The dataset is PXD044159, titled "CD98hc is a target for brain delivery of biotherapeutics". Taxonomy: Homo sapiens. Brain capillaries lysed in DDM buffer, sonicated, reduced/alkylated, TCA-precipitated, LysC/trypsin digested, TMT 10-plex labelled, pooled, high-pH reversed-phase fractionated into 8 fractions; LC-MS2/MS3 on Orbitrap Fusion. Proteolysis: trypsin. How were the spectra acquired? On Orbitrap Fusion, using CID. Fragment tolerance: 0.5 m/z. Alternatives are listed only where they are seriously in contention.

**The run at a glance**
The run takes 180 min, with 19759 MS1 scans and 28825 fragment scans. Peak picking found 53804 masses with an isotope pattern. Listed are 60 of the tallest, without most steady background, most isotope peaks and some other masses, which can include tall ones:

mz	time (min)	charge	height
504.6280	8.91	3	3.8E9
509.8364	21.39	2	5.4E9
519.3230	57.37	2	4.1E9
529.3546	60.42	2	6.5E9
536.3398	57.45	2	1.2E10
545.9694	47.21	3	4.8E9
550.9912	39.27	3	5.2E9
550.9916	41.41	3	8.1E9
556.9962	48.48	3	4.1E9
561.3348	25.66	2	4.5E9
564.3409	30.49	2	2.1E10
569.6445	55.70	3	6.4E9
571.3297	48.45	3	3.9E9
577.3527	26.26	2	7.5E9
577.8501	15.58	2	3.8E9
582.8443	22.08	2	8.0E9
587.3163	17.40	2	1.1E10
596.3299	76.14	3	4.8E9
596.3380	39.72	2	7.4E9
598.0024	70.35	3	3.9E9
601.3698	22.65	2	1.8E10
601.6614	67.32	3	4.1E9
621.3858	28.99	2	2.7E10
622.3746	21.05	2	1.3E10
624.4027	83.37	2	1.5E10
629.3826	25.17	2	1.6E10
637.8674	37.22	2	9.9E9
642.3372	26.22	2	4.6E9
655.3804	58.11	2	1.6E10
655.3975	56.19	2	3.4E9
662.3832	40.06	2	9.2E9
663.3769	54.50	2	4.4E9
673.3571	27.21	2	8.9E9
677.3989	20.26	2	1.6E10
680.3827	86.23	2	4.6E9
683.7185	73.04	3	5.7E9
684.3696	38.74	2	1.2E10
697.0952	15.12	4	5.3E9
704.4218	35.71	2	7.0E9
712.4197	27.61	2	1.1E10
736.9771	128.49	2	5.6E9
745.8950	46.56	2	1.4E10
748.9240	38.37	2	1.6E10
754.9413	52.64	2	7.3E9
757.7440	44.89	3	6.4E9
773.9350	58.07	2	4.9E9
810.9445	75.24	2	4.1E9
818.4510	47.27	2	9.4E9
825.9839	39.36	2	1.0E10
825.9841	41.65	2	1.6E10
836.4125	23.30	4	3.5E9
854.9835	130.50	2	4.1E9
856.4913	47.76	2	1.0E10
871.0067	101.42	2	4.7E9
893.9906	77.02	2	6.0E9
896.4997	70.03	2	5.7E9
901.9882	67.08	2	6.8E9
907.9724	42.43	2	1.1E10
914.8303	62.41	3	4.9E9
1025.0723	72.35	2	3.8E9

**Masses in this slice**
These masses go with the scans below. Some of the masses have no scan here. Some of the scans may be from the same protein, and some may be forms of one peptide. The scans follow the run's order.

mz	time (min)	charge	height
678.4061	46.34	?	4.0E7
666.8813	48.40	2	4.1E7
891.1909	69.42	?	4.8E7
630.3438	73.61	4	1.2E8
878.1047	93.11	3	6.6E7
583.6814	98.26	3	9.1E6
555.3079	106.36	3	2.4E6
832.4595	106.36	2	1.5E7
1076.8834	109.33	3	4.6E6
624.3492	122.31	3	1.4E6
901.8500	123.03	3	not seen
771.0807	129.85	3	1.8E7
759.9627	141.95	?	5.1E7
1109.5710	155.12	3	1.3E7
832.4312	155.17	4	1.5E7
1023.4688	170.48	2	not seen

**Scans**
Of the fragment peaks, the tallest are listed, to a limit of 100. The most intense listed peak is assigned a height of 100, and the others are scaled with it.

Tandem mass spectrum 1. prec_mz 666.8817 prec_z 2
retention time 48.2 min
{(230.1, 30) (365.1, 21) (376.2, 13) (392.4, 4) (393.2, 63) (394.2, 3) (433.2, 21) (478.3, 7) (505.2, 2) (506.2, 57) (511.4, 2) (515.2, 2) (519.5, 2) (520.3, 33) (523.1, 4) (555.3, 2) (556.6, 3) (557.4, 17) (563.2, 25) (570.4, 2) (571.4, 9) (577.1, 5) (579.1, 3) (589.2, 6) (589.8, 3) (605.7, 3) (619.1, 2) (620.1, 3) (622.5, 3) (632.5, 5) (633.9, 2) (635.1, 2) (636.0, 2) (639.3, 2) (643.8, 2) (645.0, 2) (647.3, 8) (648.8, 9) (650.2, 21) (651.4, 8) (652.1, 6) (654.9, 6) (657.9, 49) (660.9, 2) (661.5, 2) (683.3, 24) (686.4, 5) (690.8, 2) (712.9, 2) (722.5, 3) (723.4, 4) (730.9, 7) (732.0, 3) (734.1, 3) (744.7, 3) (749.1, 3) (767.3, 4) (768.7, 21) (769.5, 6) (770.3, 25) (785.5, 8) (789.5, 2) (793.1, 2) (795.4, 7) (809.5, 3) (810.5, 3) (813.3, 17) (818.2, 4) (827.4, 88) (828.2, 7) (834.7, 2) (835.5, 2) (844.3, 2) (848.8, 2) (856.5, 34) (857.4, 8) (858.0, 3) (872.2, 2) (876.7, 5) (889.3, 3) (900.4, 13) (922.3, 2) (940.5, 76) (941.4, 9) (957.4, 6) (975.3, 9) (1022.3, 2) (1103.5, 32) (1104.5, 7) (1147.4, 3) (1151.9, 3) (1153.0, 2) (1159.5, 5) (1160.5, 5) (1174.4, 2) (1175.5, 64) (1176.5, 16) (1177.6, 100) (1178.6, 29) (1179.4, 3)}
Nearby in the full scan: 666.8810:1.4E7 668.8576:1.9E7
Match: (tmt)-YLGSYSGK(tmt), 99%
From: Immunoglobulin superfamily member 8 (IGSF8, Q969P0)
What each peak is: 365.1 -> a1 | 376.2 -> y1 | 393.2 -> b1 | 394.2 -> b1 iso1 | 433.2 -> y2 | 478.3 -> a2 | 506.2 -> b2 | 520.3 -> y3 | 563.2 -> b3 | 650.2 -> b4 | 651.4 -> b4 iso1 | 657.9 -> prec-H2O++ | 683.3 -> y4 | 770.3 -> y5 | 795.4 -> b5-H2O | 813.3 -> b5 | 827.4 -> y6 | 828.2 -> y6 iso1 | 900.4 -> b6 | 922.3 -> y7-H2O | 940.5 -> y7 | 941.4 -> y7 iso1 | 957.4 -> b7

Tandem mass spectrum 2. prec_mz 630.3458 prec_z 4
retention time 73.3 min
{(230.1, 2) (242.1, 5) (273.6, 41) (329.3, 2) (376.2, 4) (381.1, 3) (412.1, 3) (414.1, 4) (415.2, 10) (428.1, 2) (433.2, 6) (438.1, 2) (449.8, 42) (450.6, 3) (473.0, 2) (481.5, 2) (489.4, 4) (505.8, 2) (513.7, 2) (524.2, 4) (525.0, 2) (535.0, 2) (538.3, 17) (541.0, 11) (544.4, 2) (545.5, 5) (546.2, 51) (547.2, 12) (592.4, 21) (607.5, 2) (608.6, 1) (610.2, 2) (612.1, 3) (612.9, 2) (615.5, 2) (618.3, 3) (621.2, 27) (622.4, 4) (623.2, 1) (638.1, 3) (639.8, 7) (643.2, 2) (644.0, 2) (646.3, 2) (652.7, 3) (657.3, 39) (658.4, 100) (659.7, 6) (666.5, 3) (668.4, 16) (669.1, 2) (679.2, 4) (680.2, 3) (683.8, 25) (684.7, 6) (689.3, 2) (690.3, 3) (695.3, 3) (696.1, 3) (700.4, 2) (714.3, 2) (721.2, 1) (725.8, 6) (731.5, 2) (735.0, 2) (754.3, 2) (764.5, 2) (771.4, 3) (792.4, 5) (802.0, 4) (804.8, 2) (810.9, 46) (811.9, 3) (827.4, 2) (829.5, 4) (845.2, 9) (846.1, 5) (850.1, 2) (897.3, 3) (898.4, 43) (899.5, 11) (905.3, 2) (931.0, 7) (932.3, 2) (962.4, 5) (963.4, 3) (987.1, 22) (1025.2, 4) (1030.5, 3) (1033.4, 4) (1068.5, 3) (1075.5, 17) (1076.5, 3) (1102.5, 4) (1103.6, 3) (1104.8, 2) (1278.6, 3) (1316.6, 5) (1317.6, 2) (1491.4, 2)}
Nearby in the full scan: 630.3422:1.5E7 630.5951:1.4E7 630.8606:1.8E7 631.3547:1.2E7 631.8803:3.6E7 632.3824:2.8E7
Match: (tmt)-GSP(ox)GIP(ox)GAP(ox)GPIGPP(ox)GSP(ox)GLP(ox)GK(tmt), 70%; alternatively something else, 30%
From: Collagen alpha-5(IV) chain (COL4A5, P29400), if the peptide is right
What each peak is: 273.6 -> y3++ | 376.2 -> y1 | 415.2 -> y2-H2O or y6++ | 433.2 -> y2 | 449.8 -> b8++ | 546.2 -> y3 | 547.2 -> y3 iso1 | 592.4 -> y10++ | 621.2 -> y11++ | 639.8 -> b12++ | 657.3 -> b5 | 668.4 -> b13++ or y12-H2O++ | 725.8 -> y13++ | 754.3 -> y14++ | 810.9 -> y15++ | 829.5 -> y6 | 845.2 -> b17++ | 898.4 -> b8 | 987.1 -> b20++ | 1278.6 -> b12

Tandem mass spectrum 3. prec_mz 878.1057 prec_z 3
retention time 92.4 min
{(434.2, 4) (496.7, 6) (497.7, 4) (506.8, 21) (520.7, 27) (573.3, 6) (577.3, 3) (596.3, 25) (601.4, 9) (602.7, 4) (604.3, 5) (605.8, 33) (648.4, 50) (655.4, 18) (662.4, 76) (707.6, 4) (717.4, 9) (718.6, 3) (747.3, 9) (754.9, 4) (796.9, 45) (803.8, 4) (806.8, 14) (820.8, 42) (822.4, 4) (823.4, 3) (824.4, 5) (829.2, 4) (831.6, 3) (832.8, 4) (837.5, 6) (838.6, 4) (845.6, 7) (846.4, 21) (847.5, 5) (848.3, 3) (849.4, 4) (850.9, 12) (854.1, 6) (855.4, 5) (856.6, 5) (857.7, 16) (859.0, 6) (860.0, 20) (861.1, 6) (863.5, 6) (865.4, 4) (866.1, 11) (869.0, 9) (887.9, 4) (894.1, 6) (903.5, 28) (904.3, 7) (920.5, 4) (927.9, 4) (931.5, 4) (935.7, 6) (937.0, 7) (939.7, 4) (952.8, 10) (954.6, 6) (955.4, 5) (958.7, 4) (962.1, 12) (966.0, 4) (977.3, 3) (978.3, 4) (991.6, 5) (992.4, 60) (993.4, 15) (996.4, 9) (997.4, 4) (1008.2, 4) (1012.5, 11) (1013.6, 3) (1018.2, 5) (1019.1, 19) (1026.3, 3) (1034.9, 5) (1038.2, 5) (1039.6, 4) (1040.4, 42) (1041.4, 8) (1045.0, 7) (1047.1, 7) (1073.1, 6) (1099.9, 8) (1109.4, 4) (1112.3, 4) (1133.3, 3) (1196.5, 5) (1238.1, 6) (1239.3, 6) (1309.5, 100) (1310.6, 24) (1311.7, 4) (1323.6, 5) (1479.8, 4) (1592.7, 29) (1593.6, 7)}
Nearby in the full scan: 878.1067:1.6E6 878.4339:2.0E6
Match: (tmt)-GFP(ox)GLEGHP(ox)GLP(ox)GFP(ox)GPEGPP(ox)GPR, 65%; alternatively something else, 35%
From: Collagen alpha-5(IV) chain (COL4A5, P29400), if the peptide is right
What each peak is: 434.2 -> b2 | 520.7 -> b8++ | 596.3 -> y6 | 604.3 -> b4 | 605.8 -> b10++ | 655.4 -> y13++ | 662.4 -> b11++ | 717.4 -> b5 | 747.3 -> b13++ | 796.9 -> y16++ | 820.8 -> b14++ | 822.4 -> y8 | 846.4 -> b6 | 847.5 -> b6 iso1 | 865.4 -> y17++ | 903.5 -> b7 | 904.3 -> b7 iso1 | 992.4 -> y10 | 993.4 -> y10 iso1 | 1012.5 -> a8 | 1019.1 -> b18++ | 1040.4 -> b8 | 1041.4 -> b8 iso1 | 1099.9 -> y22++ | 1196.5 -> y12 | 1309.5 -> y13 | 1310.6 -> y13 iso1 | 1323.6 -> b11 | 1479.8 -> y15 | 1592.7 -> y16 | 1593.6 -> y16 iso1

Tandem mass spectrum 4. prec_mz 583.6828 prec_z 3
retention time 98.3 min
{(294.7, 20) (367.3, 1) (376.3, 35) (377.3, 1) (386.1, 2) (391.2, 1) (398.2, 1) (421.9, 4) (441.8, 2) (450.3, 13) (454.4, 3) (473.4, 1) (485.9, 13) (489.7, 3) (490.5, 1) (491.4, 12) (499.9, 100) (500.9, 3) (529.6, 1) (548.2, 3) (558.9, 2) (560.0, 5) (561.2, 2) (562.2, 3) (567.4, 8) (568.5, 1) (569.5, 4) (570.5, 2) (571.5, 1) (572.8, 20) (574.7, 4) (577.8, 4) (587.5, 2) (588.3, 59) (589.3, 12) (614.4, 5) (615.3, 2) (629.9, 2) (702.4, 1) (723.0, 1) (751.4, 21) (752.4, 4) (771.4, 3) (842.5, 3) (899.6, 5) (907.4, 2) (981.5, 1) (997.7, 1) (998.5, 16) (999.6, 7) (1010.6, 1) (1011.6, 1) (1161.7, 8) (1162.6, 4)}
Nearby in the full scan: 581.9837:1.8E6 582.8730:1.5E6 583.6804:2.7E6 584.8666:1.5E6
Match: (tmt)-ASLLR(cit)AGVYPDK(tmt), 90%
From: Dynamin-3 (DNM3, Q9UQ16)
What each peak is: 294.7 -> y3++ | 376.3 -> y1 | 377.3 -> y1 iso1 | 421.9 -> b6++ | 450.3 -> b7++ | 454.4 -> y6++ | 489.7 -> y7++ | 491.4 -> y2 | 499.9 -> b8++ | 572.8 -> b9-NH3++ or b9-H2O++ | 577.8 -> prec-H2O+++ | 588.3 -> y3 | 589.3 -> y3 iso1 | 614.4 -> b4 | 615.3 -> b4 iso1 | 751.4 -> y4 | 752.4 -> y4 iso1 | 771.4 -> b5 | 842.5 -> b6 | 899.6 -> b7 | 998.5 -> b8 | 999.6 -> b8 iso1 | 1161.7 -> b9 | 1162.6 -> b9 iso1

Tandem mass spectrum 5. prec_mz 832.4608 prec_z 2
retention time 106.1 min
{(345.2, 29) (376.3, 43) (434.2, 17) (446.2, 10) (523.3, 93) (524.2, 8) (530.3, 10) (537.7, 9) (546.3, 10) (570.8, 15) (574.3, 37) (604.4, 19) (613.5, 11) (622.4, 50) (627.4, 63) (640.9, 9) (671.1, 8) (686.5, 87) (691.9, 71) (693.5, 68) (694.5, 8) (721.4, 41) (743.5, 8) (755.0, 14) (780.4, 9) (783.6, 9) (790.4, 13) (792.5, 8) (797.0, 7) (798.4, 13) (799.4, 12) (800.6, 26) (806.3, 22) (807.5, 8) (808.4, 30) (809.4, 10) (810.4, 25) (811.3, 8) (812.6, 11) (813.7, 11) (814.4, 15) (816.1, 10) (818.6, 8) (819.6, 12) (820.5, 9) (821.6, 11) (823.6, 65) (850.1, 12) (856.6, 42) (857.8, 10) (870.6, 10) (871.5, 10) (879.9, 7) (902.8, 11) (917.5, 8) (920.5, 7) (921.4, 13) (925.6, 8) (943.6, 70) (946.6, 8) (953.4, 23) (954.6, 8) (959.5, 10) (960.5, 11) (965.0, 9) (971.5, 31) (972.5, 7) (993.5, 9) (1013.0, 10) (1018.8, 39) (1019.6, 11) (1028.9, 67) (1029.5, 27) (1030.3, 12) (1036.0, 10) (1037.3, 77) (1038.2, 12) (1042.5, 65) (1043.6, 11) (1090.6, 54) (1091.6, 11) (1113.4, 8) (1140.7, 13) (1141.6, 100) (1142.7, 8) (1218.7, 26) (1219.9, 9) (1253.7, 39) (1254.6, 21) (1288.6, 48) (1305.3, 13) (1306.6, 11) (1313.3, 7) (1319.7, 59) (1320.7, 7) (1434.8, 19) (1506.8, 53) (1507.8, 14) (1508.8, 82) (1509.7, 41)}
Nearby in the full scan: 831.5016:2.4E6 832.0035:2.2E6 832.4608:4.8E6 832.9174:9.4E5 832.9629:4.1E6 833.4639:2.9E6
Match: (tmt)-DTQFSYAVFK(tmt), 99%
From: Immunoglobulin superfamily member 8 (IGSF8, Q969P0)
What each peak is: 345.2 -> b1 | 376.3 -> y1 | 446.2 -> b2 | 523.3 -> y2 | 524.2 -> y2 iso1 | 546.3 -> a3 | 574.3 -> b3 | 604.4 -> y3-H2O | 622.4 -> y3 | 693.5 -> y4 | 694.5 -> y4 iso1 | 721.4 -> b4 | 780.4 -> a5 | 790.4 -> b5-H2O | 808.4 -> b5 | 809.4 -> b5 iso1 | 823.6 -> prec-H2O++ | 856.6 -> y5 | 943.6 -> y6 | 953.4 -> b6-H2O | 954.6 -> b6-H2O iso1 | 971.5 -> b6 | 972.5 -> b6 iso1 | 1042.5 -> b7 | 1043.6 -> b7 iso1 | 1090.6 -> y7 | 1091.6 -> y7 iso1 | 1141.6 -> b8 | 1142.7 -> b8 iso1 | 1218.7 -> y8 | 1288.6 -> b9 | 1319.7 -> y9 | 1320.7 -> y9 iso1

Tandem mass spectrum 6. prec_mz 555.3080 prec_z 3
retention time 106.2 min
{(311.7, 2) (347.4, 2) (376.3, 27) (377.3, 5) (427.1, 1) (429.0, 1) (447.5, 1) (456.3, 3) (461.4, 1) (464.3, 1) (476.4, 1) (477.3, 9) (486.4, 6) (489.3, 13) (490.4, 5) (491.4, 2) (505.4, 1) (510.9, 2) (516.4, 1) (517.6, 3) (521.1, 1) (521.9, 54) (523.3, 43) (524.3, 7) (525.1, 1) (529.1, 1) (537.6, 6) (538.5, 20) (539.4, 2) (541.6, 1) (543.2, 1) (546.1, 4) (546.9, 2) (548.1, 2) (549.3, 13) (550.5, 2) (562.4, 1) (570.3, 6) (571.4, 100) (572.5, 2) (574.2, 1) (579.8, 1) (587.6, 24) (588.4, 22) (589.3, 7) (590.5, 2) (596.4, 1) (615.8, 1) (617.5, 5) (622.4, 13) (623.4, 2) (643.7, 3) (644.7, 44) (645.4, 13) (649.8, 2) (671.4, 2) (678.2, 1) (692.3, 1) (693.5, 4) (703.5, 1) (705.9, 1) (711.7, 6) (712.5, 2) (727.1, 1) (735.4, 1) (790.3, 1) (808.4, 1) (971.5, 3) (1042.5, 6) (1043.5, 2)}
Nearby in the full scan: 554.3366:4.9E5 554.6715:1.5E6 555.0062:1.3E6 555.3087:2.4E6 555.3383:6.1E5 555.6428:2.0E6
Same neutral mass as scan 5, at another charge and at about the same time. Shared peaks include that scan's b6, b7, y1, y2, y3 and y4.
Match: (tmt)-DTQFSYAVFK(tmt), 99%
From: Immunoglobulin superfamily member 8 (IGSF8, Q969P0)
What each peak is: 347.4 -> y4++ | 376.3 -> y1 | 377.3 -> y1 iso1 | 477.3 -> b6-H2O++ | 486.4 -> b6++ | 521.9 -> b7++ | 523.3 -> y2 | 524.3 -> y2 iso1 | 549.3 -> prec-H2O+++ | 571.4 -> b8++ | 622.4 -> y3 | 623.4 -> y3 iso1 | 644.7 -> b9++ | 693.5 -> y4 | 971.5 -> b6 | 1042.5 -> b7 | 1043.5 -> b7 iso1

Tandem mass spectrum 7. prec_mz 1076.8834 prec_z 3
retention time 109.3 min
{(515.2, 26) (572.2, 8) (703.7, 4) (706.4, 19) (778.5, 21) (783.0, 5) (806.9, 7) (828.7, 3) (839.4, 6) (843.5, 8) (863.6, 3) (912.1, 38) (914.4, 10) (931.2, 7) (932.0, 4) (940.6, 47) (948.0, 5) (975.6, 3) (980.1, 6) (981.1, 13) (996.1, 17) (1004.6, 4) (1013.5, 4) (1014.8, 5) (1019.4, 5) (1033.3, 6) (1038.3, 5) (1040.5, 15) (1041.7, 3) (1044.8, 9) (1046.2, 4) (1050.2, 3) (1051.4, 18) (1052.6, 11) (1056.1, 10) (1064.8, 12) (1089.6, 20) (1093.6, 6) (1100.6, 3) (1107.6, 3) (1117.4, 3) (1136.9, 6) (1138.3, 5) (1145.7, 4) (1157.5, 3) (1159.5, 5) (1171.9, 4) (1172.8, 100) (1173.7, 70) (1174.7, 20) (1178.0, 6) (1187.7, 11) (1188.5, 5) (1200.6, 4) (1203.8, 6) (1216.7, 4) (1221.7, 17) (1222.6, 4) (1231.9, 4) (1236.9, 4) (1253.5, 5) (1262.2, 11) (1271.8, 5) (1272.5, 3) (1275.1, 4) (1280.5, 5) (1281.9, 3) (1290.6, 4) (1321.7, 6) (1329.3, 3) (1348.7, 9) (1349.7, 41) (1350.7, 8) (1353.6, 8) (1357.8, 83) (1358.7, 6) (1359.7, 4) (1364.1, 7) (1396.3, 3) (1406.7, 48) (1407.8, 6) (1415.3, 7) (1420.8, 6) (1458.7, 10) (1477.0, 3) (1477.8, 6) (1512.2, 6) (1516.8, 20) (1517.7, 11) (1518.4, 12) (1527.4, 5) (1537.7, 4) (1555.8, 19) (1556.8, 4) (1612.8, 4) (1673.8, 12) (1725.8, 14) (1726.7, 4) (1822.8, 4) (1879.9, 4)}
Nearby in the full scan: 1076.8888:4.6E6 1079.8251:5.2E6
Match: (tmt)-GLDGPP(ox)GPDGLQGPP(ox)GPP(ox)GTSSVAHGFLITR, 70%; alternatively something else, 30%
From: Collagen alpha-5(IV) chain (COL4A5, P29400), if the peptide is right
What each peak is: 515.2 -> b3 | 572.2 -> b4 | 706.4 -> y6 | 778.5 -> y15++ | 806.9 -> y16++ | 839.4 -> b7 | 843.5 -> y7 | 863.6 -> y17++ | 912.1 -> y18++ | 914.4 -> y8 | 940.6 -> y19++ | 1004.6 -> y20++ | 1013.5 -> y9 | 1051.4 -> b9 | 1056.1 -> b21-H2O++ | 1064.8 -> b21++ | 1089.6 -> y22++ | 1100.6 -> y10 | 1187.7 -> y11 | 1188.5 -> y11 iso1 | 1221.7 -> b11 | 1222.6 -> b11 iso1 | 1262.2 -> b25++ | 1280.5 -> y26++ | 1290.6 -> b26++ | 1321.7 -> a12 | 1329.3 -> y27++ | 1348.7 -> y28-H2O++ | 1349.7 -> b12 | 1350.7 -> b12 iso1 | 1357.8 -> y28++ | 1364.1 -> b27++ | 1406.7 -> b13 | 1407.8 -> b13 iso1 | 1415.3 -> y29++ | 1420.8 -> b28++ | 1458.7 -> y14 | 1555.8 -> y15 | 1556.8 -> y15 iso1 | 1612.8 -> y16 | 1673.8 -> b16 | 1725.8 -> y17 | 1726.7 -> y17 iso1 | 1822.8 -> y18 | 1879.9 -> y19

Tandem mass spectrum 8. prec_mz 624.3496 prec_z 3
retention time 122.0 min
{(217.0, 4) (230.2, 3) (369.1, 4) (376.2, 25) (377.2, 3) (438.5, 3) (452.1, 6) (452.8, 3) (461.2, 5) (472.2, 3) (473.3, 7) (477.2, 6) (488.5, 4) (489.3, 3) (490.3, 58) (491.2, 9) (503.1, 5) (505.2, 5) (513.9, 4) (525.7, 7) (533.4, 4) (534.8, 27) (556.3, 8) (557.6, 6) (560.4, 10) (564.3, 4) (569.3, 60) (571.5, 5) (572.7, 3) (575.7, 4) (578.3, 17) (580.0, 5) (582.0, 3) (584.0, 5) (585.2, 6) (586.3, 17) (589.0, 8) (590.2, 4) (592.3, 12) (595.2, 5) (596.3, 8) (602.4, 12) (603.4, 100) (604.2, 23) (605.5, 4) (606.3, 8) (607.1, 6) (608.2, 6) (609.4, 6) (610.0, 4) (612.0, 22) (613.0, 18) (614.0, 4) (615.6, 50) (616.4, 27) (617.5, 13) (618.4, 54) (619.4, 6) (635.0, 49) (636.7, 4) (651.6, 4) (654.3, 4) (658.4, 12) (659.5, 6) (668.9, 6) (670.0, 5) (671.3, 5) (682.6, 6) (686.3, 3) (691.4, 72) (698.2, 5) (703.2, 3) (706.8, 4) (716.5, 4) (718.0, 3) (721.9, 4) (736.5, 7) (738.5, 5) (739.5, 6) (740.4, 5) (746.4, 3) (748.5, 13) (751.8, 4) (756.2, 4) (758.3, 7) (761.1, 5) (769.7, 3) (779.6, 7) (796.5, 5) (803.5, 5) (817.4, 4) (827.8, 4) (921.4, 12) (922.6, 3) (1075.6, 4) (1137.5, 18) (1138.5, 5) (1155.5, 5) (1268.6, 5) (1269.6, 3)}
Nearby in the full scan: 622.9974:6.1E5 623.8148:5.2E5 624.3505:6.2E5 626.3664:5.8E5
Match: (tmt)-NLVDSYM(ox)SIINK(tmt), 99%
From: Dynamin-3 (DNM3, Q9UQ16)
What each peak is: 376.2 -> y1 | 377.2 -> y1 iso1 | 490.3 -> y2 | 491.2 -> y2 iso1 | 534.8 -> b7++ | 556.3 -> b3 | 569.3 -> b8-H2O++ | 578.3 -> b8++ | 586.3 -> y3-NH3 | 592.3 -> y8-NH3++ or y8-H2O++ | 603.4 -> y3 | 604.2 -> y3 iso1 | 618.4 -> prec-H2O+++ | 635.0 -> b9++ | 658.4 -> y9++ | 671.3 -> b4 | 691.4 -> b10++ | 716.5 -> y4 | 748.5 -> b11++ | 758.3 -> b5 | 803.5 -> y5 | 921.4 -> b6 | 1137.5 -> b8-H2O | 1138.5 -> b8-H2O iso1 | 1155.5 -> b8 | 1268.6 -> b9 | 1269.6 -> b9 iso1

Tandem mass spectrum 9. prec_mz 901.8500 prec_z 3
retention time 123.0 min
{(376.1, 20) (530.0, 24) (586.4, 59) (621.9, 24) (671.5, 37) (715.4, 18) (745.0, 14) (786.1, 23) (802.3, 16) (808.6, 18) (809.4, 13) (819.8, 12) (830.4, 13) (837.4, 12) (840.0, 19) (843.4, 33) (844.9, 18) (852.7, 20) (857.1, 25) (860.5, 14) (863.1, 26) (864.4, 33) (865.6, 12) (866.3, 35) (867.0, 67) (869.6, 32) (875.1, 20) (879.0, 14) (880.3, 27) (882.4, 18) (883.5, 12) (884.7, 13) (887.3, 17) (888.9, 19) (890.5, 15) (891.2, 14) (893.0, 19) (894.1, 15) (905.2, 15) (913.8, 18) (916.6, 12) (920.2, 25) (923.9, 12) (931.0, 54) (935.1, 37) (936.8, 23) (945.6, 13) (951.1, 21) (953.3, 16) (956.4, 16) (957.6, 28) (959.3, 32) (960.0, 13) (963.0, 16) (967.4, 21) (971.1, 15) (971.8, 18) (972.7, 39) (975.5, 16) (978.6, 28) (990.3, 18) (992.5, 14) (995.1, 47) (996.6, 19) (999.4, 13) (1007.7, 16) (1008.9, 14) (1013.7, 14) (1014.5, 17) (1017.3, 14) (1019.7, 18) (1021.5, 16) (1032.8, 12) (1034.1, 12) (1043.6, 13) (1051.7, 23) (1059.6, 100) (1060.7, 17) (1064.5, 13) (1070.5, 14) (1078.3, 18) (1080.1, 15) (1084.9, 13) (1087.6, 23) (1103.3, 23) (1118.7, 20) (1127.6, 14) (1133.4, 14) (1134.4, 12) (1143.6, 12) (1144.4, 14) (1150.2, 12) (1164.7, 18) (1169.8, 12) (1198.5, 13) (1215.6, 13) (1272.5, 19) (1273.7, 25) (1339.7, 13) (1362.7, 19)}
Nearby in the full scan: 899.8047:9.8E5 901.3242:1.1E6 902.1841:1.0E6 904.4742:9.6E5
Match: (tmt)-VTIALHHGLAVFQDEGAEPLK(tmt), 99%
From: Complement C4-B (C4B, P0C0L5) (or a close relative)
What each peak is: 376.1 -> y1 | 586.4 -> y3 | 621.9 -> b10++ | 671.5 -> b11++ | 715.4 -> y4 | 745.0 -> b12++ | 843.4 -> y6 | 864.4 -> b6 | 865.6 -> b6 iso1 | 867.0 -> b14++ | 931.0 -> b15++ | 959.3 -> b16++ | 972.7 -> y7 | 995.1 -> b17++ | 1059.6 -> b18++ | 1087.6 -> y8 | 1164.7 -> b20++ | 1215.6 -> y9 | 1362.7 -> y10

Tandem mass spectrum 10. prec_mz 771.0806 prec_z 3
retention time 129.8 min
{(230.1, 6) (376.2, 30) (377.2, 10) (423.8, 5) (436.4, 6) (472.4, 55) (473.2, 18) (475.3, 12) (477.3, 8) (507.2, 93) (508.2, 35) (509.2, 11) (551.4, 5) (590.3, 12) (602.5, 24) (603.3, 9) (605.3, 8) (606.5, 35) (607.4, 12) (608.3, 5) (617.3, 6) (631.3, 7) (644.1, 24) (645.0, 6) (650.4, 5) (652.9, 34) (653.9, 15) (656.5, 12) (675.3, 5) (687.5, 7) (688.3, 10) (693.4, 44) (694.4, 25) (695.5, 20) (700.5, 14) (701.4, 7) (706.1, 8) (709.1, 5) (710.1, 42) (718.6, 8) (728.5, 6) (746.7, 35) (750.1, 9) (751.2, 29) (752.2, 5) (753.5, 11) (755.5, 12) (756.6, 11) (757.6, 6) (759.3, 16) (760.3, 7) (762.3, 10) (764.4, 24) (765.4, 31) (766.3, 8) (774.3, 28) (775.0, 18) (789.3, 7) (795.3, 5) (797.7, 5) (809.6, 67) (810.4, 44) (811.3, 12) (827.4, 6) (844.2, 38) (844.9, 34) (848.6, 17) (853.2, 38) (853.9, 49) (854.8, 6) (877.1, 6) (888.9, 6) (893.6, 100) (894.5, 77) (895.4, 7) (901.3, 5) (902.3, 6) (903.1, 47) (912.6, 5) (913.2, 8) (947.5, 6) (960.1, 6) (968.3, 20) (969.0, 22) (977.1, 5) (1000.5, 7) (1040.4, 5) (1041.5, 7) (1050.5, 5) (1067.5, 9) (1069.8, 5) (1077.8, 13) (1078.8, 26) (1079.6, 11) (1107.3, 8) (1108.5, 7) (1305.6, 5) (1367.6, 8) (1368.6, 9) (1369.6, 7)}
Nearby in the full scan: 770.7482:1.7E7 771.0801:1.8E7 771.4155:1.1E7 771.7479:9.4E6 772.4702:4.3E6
Match: (tmt)-TIRPMDMETIEASVMK(tmt) isolated at M+1, 85%; alternatively something else, 15%
From: Pyruvate dehydrogenase E1 component subunit beta, mitochondrial (PDHB, P11177)
What each peak is: 376.2 -> y1 | 377.2 -> y1 iso1 | 472.4 -> b6++ | 507.2 -> y2 | 508.2 -> y2 iso1 | 602.5 -> b8++ | 606.5 -> y3 | 607.4 -> y3 iso1 | 644.1 -> b9-H2O++ | 652.9 -> b9++ | 693.4 -> y4 | 694.4 -> y4 iso1 | 700.5 -> b10-H2O++ | 764.4 -> y5 | 774.3 -> b11++ | 809.6 -> b12++ | 844.2 -> b13-H2O++ | 853.2 -> b13++ | 893.6 -> y6 | 968.3 -> b15++ | 1367.6 -> y10

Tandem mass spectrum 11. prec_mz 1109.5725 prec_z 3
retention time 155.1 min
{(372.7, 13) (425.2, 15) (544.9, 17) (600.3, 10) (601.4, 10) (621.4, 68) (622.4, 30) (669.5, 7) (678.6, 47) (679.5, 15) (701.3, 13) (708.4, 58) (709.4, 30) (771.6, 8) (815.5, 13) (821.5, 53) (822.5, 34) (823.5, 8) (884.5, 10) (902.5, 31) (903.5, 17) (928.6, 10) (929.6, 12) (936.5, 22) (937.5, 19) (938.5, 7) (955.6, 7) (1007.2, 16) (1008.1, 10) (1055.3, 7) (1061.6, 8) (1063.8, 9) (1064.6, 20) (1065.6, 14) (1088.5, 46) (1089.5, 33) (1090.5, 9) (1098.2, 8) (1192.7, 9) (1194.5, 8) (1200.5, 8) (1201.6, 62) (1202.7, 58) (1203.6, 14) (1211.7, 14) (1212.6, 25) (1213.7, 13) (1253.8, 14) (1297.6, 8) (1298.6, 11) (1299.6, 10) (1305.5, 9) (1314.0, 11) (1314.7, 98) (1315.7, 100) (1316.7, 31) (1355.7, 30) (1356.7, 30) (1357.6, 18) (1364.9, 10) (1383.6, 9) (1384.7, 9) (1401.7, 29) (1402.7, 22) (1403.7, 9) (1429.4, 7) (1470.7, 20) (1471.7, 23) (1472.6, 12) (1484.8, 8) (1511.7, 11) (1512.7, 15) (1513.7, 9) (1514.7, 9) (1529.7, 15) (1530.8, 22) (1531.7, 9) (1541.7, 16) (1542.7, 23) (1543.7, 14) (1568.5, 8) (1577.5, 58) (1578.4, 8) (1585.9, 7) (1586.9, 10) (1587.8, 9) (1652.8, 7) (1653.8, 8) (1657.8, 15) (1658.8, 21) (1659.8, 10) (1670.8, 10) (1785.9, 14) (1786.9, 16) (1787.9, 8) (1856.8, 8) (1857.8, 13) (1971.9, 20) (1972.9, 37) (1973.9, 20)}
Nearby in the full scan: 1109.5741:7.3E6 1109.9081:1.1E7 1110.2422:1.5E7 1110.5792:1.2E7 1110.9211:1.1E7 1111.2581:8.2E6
Match: (tmt)-LQETSNWLLSQQQADGSFQDLSPVIHR, 99%
From: Complement C4-B (C4B, P0C0L5)
What each peak is: 425.2 -> y3 | 544.9 -> b7++ | 600.3 -> b3 or y16+++ | 621.4 -> y5 | 622.4 -> y5 iso1 | 669.5 -> y12-H2O++ | 678.6 -> y12++ | 701.3 -> b4 or b10++ | 708.4 -> y6 | 709.4 -> y6 iso1 | 771.6 -> y14++ | 821.5 -> y7 | 822.5 -> y7 iso1 | 884.5 -> b6-H2O or b13-H2O++ | 902.5 -> b6 | 903.5 -> b6 iso1 | 936.5 -> y8 | 1007.2 -> y18++ | 1063.8 -> y19++ | 1064.6 -> y9 | 1065.6 -> y9 iso1 | 1088.5 -> b7 | 1089.5 -> b7 iso1 | 1201.6 -> b8 | 1202.7 -> b8 iso1 | 1211.7 -> y10 | 1253.8 -> b20++ | 1297.6 -> b9-NH3 | 1298.6 -> y11 | 1299.6 -> y11 iso1 | 1314.0 -> y23++ | 1314.7 -> b9 | 1315.7 -> b9 iso1 | 1355.7 -> y12 | 1356.7 -> y12 iso1 | 1401.7 -> b10 | 1402.7 -> b10 iso1 | 1470.7 -> y13 | 1511.7 -> b11-H2O | 1512.7 -> b11-NH3 | 1513.7 -> b11-NH3 iso1 | 1529.7 -> b11 | 1541.7 -> y14 | 1652.8 -> y15-NH3 | 1653.8 -> y15-NH3 iso1 | 1657.8 -> b12 | 1785.9 -> b13 | 1786.9 -> b13 iso1 | 1856.8 -> b14 | 1971.9 -> b15

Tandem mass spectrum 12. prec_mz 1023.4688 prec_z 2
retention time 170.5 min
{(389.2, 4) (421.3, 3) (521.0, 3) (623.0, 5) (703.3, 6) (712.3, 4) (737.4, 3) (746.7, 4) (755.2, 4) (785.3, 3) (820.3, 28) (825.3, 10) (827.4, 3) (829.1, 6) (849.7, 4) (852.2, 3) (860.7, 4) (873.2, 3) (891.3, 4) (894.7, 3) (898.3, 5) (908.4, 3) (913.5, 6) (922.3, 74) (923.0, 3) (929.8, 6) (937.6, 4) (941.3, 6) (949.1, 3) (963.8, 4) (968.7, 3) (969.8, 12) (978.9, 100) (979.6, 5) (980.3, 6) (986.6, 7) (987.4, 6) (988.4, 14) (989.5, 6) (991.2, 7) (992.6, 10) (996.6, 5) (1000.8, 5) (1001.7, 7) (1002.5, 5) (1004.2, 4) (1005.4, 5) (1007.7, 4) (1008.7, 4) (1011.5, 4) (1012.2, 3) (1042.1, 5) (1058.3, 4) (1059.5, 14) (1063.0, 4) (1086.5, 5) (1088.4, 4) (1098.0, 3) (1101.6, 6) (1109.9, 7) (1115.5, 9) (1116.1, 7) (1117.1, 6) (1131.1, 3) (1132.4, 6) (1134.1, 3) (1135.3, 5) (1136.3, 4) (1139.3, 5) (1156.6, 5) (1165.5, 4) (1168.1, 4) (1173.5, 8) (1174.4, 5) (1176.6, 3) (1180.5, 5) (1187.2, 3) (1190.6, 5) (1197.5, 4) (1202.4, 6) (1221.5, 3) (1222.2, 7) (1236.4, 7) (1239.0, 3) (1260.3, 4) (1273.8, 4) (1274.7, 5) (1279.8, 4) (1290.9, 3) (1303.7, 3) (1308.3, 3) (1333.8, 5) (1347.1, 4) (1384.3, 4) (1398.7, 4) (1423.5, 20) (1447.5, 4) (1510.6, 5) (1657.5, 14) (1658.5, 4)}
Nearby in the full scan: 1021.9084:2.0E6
Match: (tmt)-GTC(cam)NYYANSYSFWLA, 99%
From: Collagen alpha-5(IV) chain (COL4A5, P29400)
What each peak is: 389.2 -> y3 | 825.3 -> b5 | 988.4 -> b6 | 989.5 -> b6 iso1 | 1059.5 -> b7 | 1173.5 -> b8 | 1174.4 -> b8 iso1 | 1221.5 -> y10 | 1423.5 -> b10 | 1510.6 -> b11 | 1657.5 -> b12 | 1658.5 -> b12 iso1

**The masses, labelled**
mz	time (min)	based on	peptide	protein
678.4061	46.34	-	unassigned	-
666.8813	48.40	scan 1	(tmt)-YLGSYSGK(tmt)	IGSF8
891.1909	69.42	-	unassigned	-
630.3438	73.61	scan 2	(tmt)-GSP(ox)GIP(ox)GAP(ox)GPIGPP(ox)GSP(ox)GLP(ox)GK(tmt) (uncertain)	COL4A5, if the peptide is right
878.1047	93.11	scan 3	(tmt)-GFP(ox)GLEGHP(ox)GLP(ox)GFP(ox)GPEGPP(ox)GPR (uncertain)	COL4A5, if the peptide is right
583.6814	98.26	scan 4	(tmt)-ASLLR(cit)AGVYPDK(tmt)	DNM3
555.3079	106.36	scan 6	(tmt)-DTQFSYAVFK(tmt)	IGSF8
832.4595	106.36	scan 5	(tmt)-DTQFSYAVFK(tmt)	IGSF8
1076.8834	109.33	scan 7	(tmt)-GLDGPP(ox)GPDGLQGPP(ox)GPP(ox)GTSSVAHGFLITR (uncertain)	COL4A5, if the peptide is right
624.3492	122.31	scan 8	(tmt)-NLVDSYM(ox)SIINK(tmt)	DNM3
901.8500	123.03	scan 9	(tmt)-VTIALHHGLAVFQDEGAEPLK(tmt)	C4B (or a close relative)
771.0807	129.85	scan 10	(tmt)-TIRPMDMETIEASVMK(tmt) isolated at M+1	PDHB
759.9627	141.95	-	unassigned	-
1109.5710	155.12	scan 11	(tmt)-LQETSNWLLSQQQADGSFQDLSPVIHR	C4B
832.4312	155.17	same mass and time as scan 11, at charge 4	(tmt)-LQETSNWLLSQQQADGSFQDLSPVIHR	C4B
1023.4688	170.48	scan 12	(tmt)-GTC(cam)NYYANSYSFWLA	COL4A5

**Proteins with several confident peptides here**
- Scans 1, 5 and 6: 2 peptides of Immunoglobulin superfamily member 8 (IGSF8, Q969P0). These scans cover residues 83-92 and 136-143 of its 613 residues.
- Scans 4 and 8: 2 peptides of Dynamin-3 (DNM3, Q9UQ16). These scans cover residues 624-635 and 664-675 of its 869 residues.
- Scans 9 and 11: 2 peptides of Complement C4-B (C4B, P0C0L5). These scans cover residues 1100-1126 and 1145-1165 of its 1744 residues. 1 of the peptides could also come from a close relative.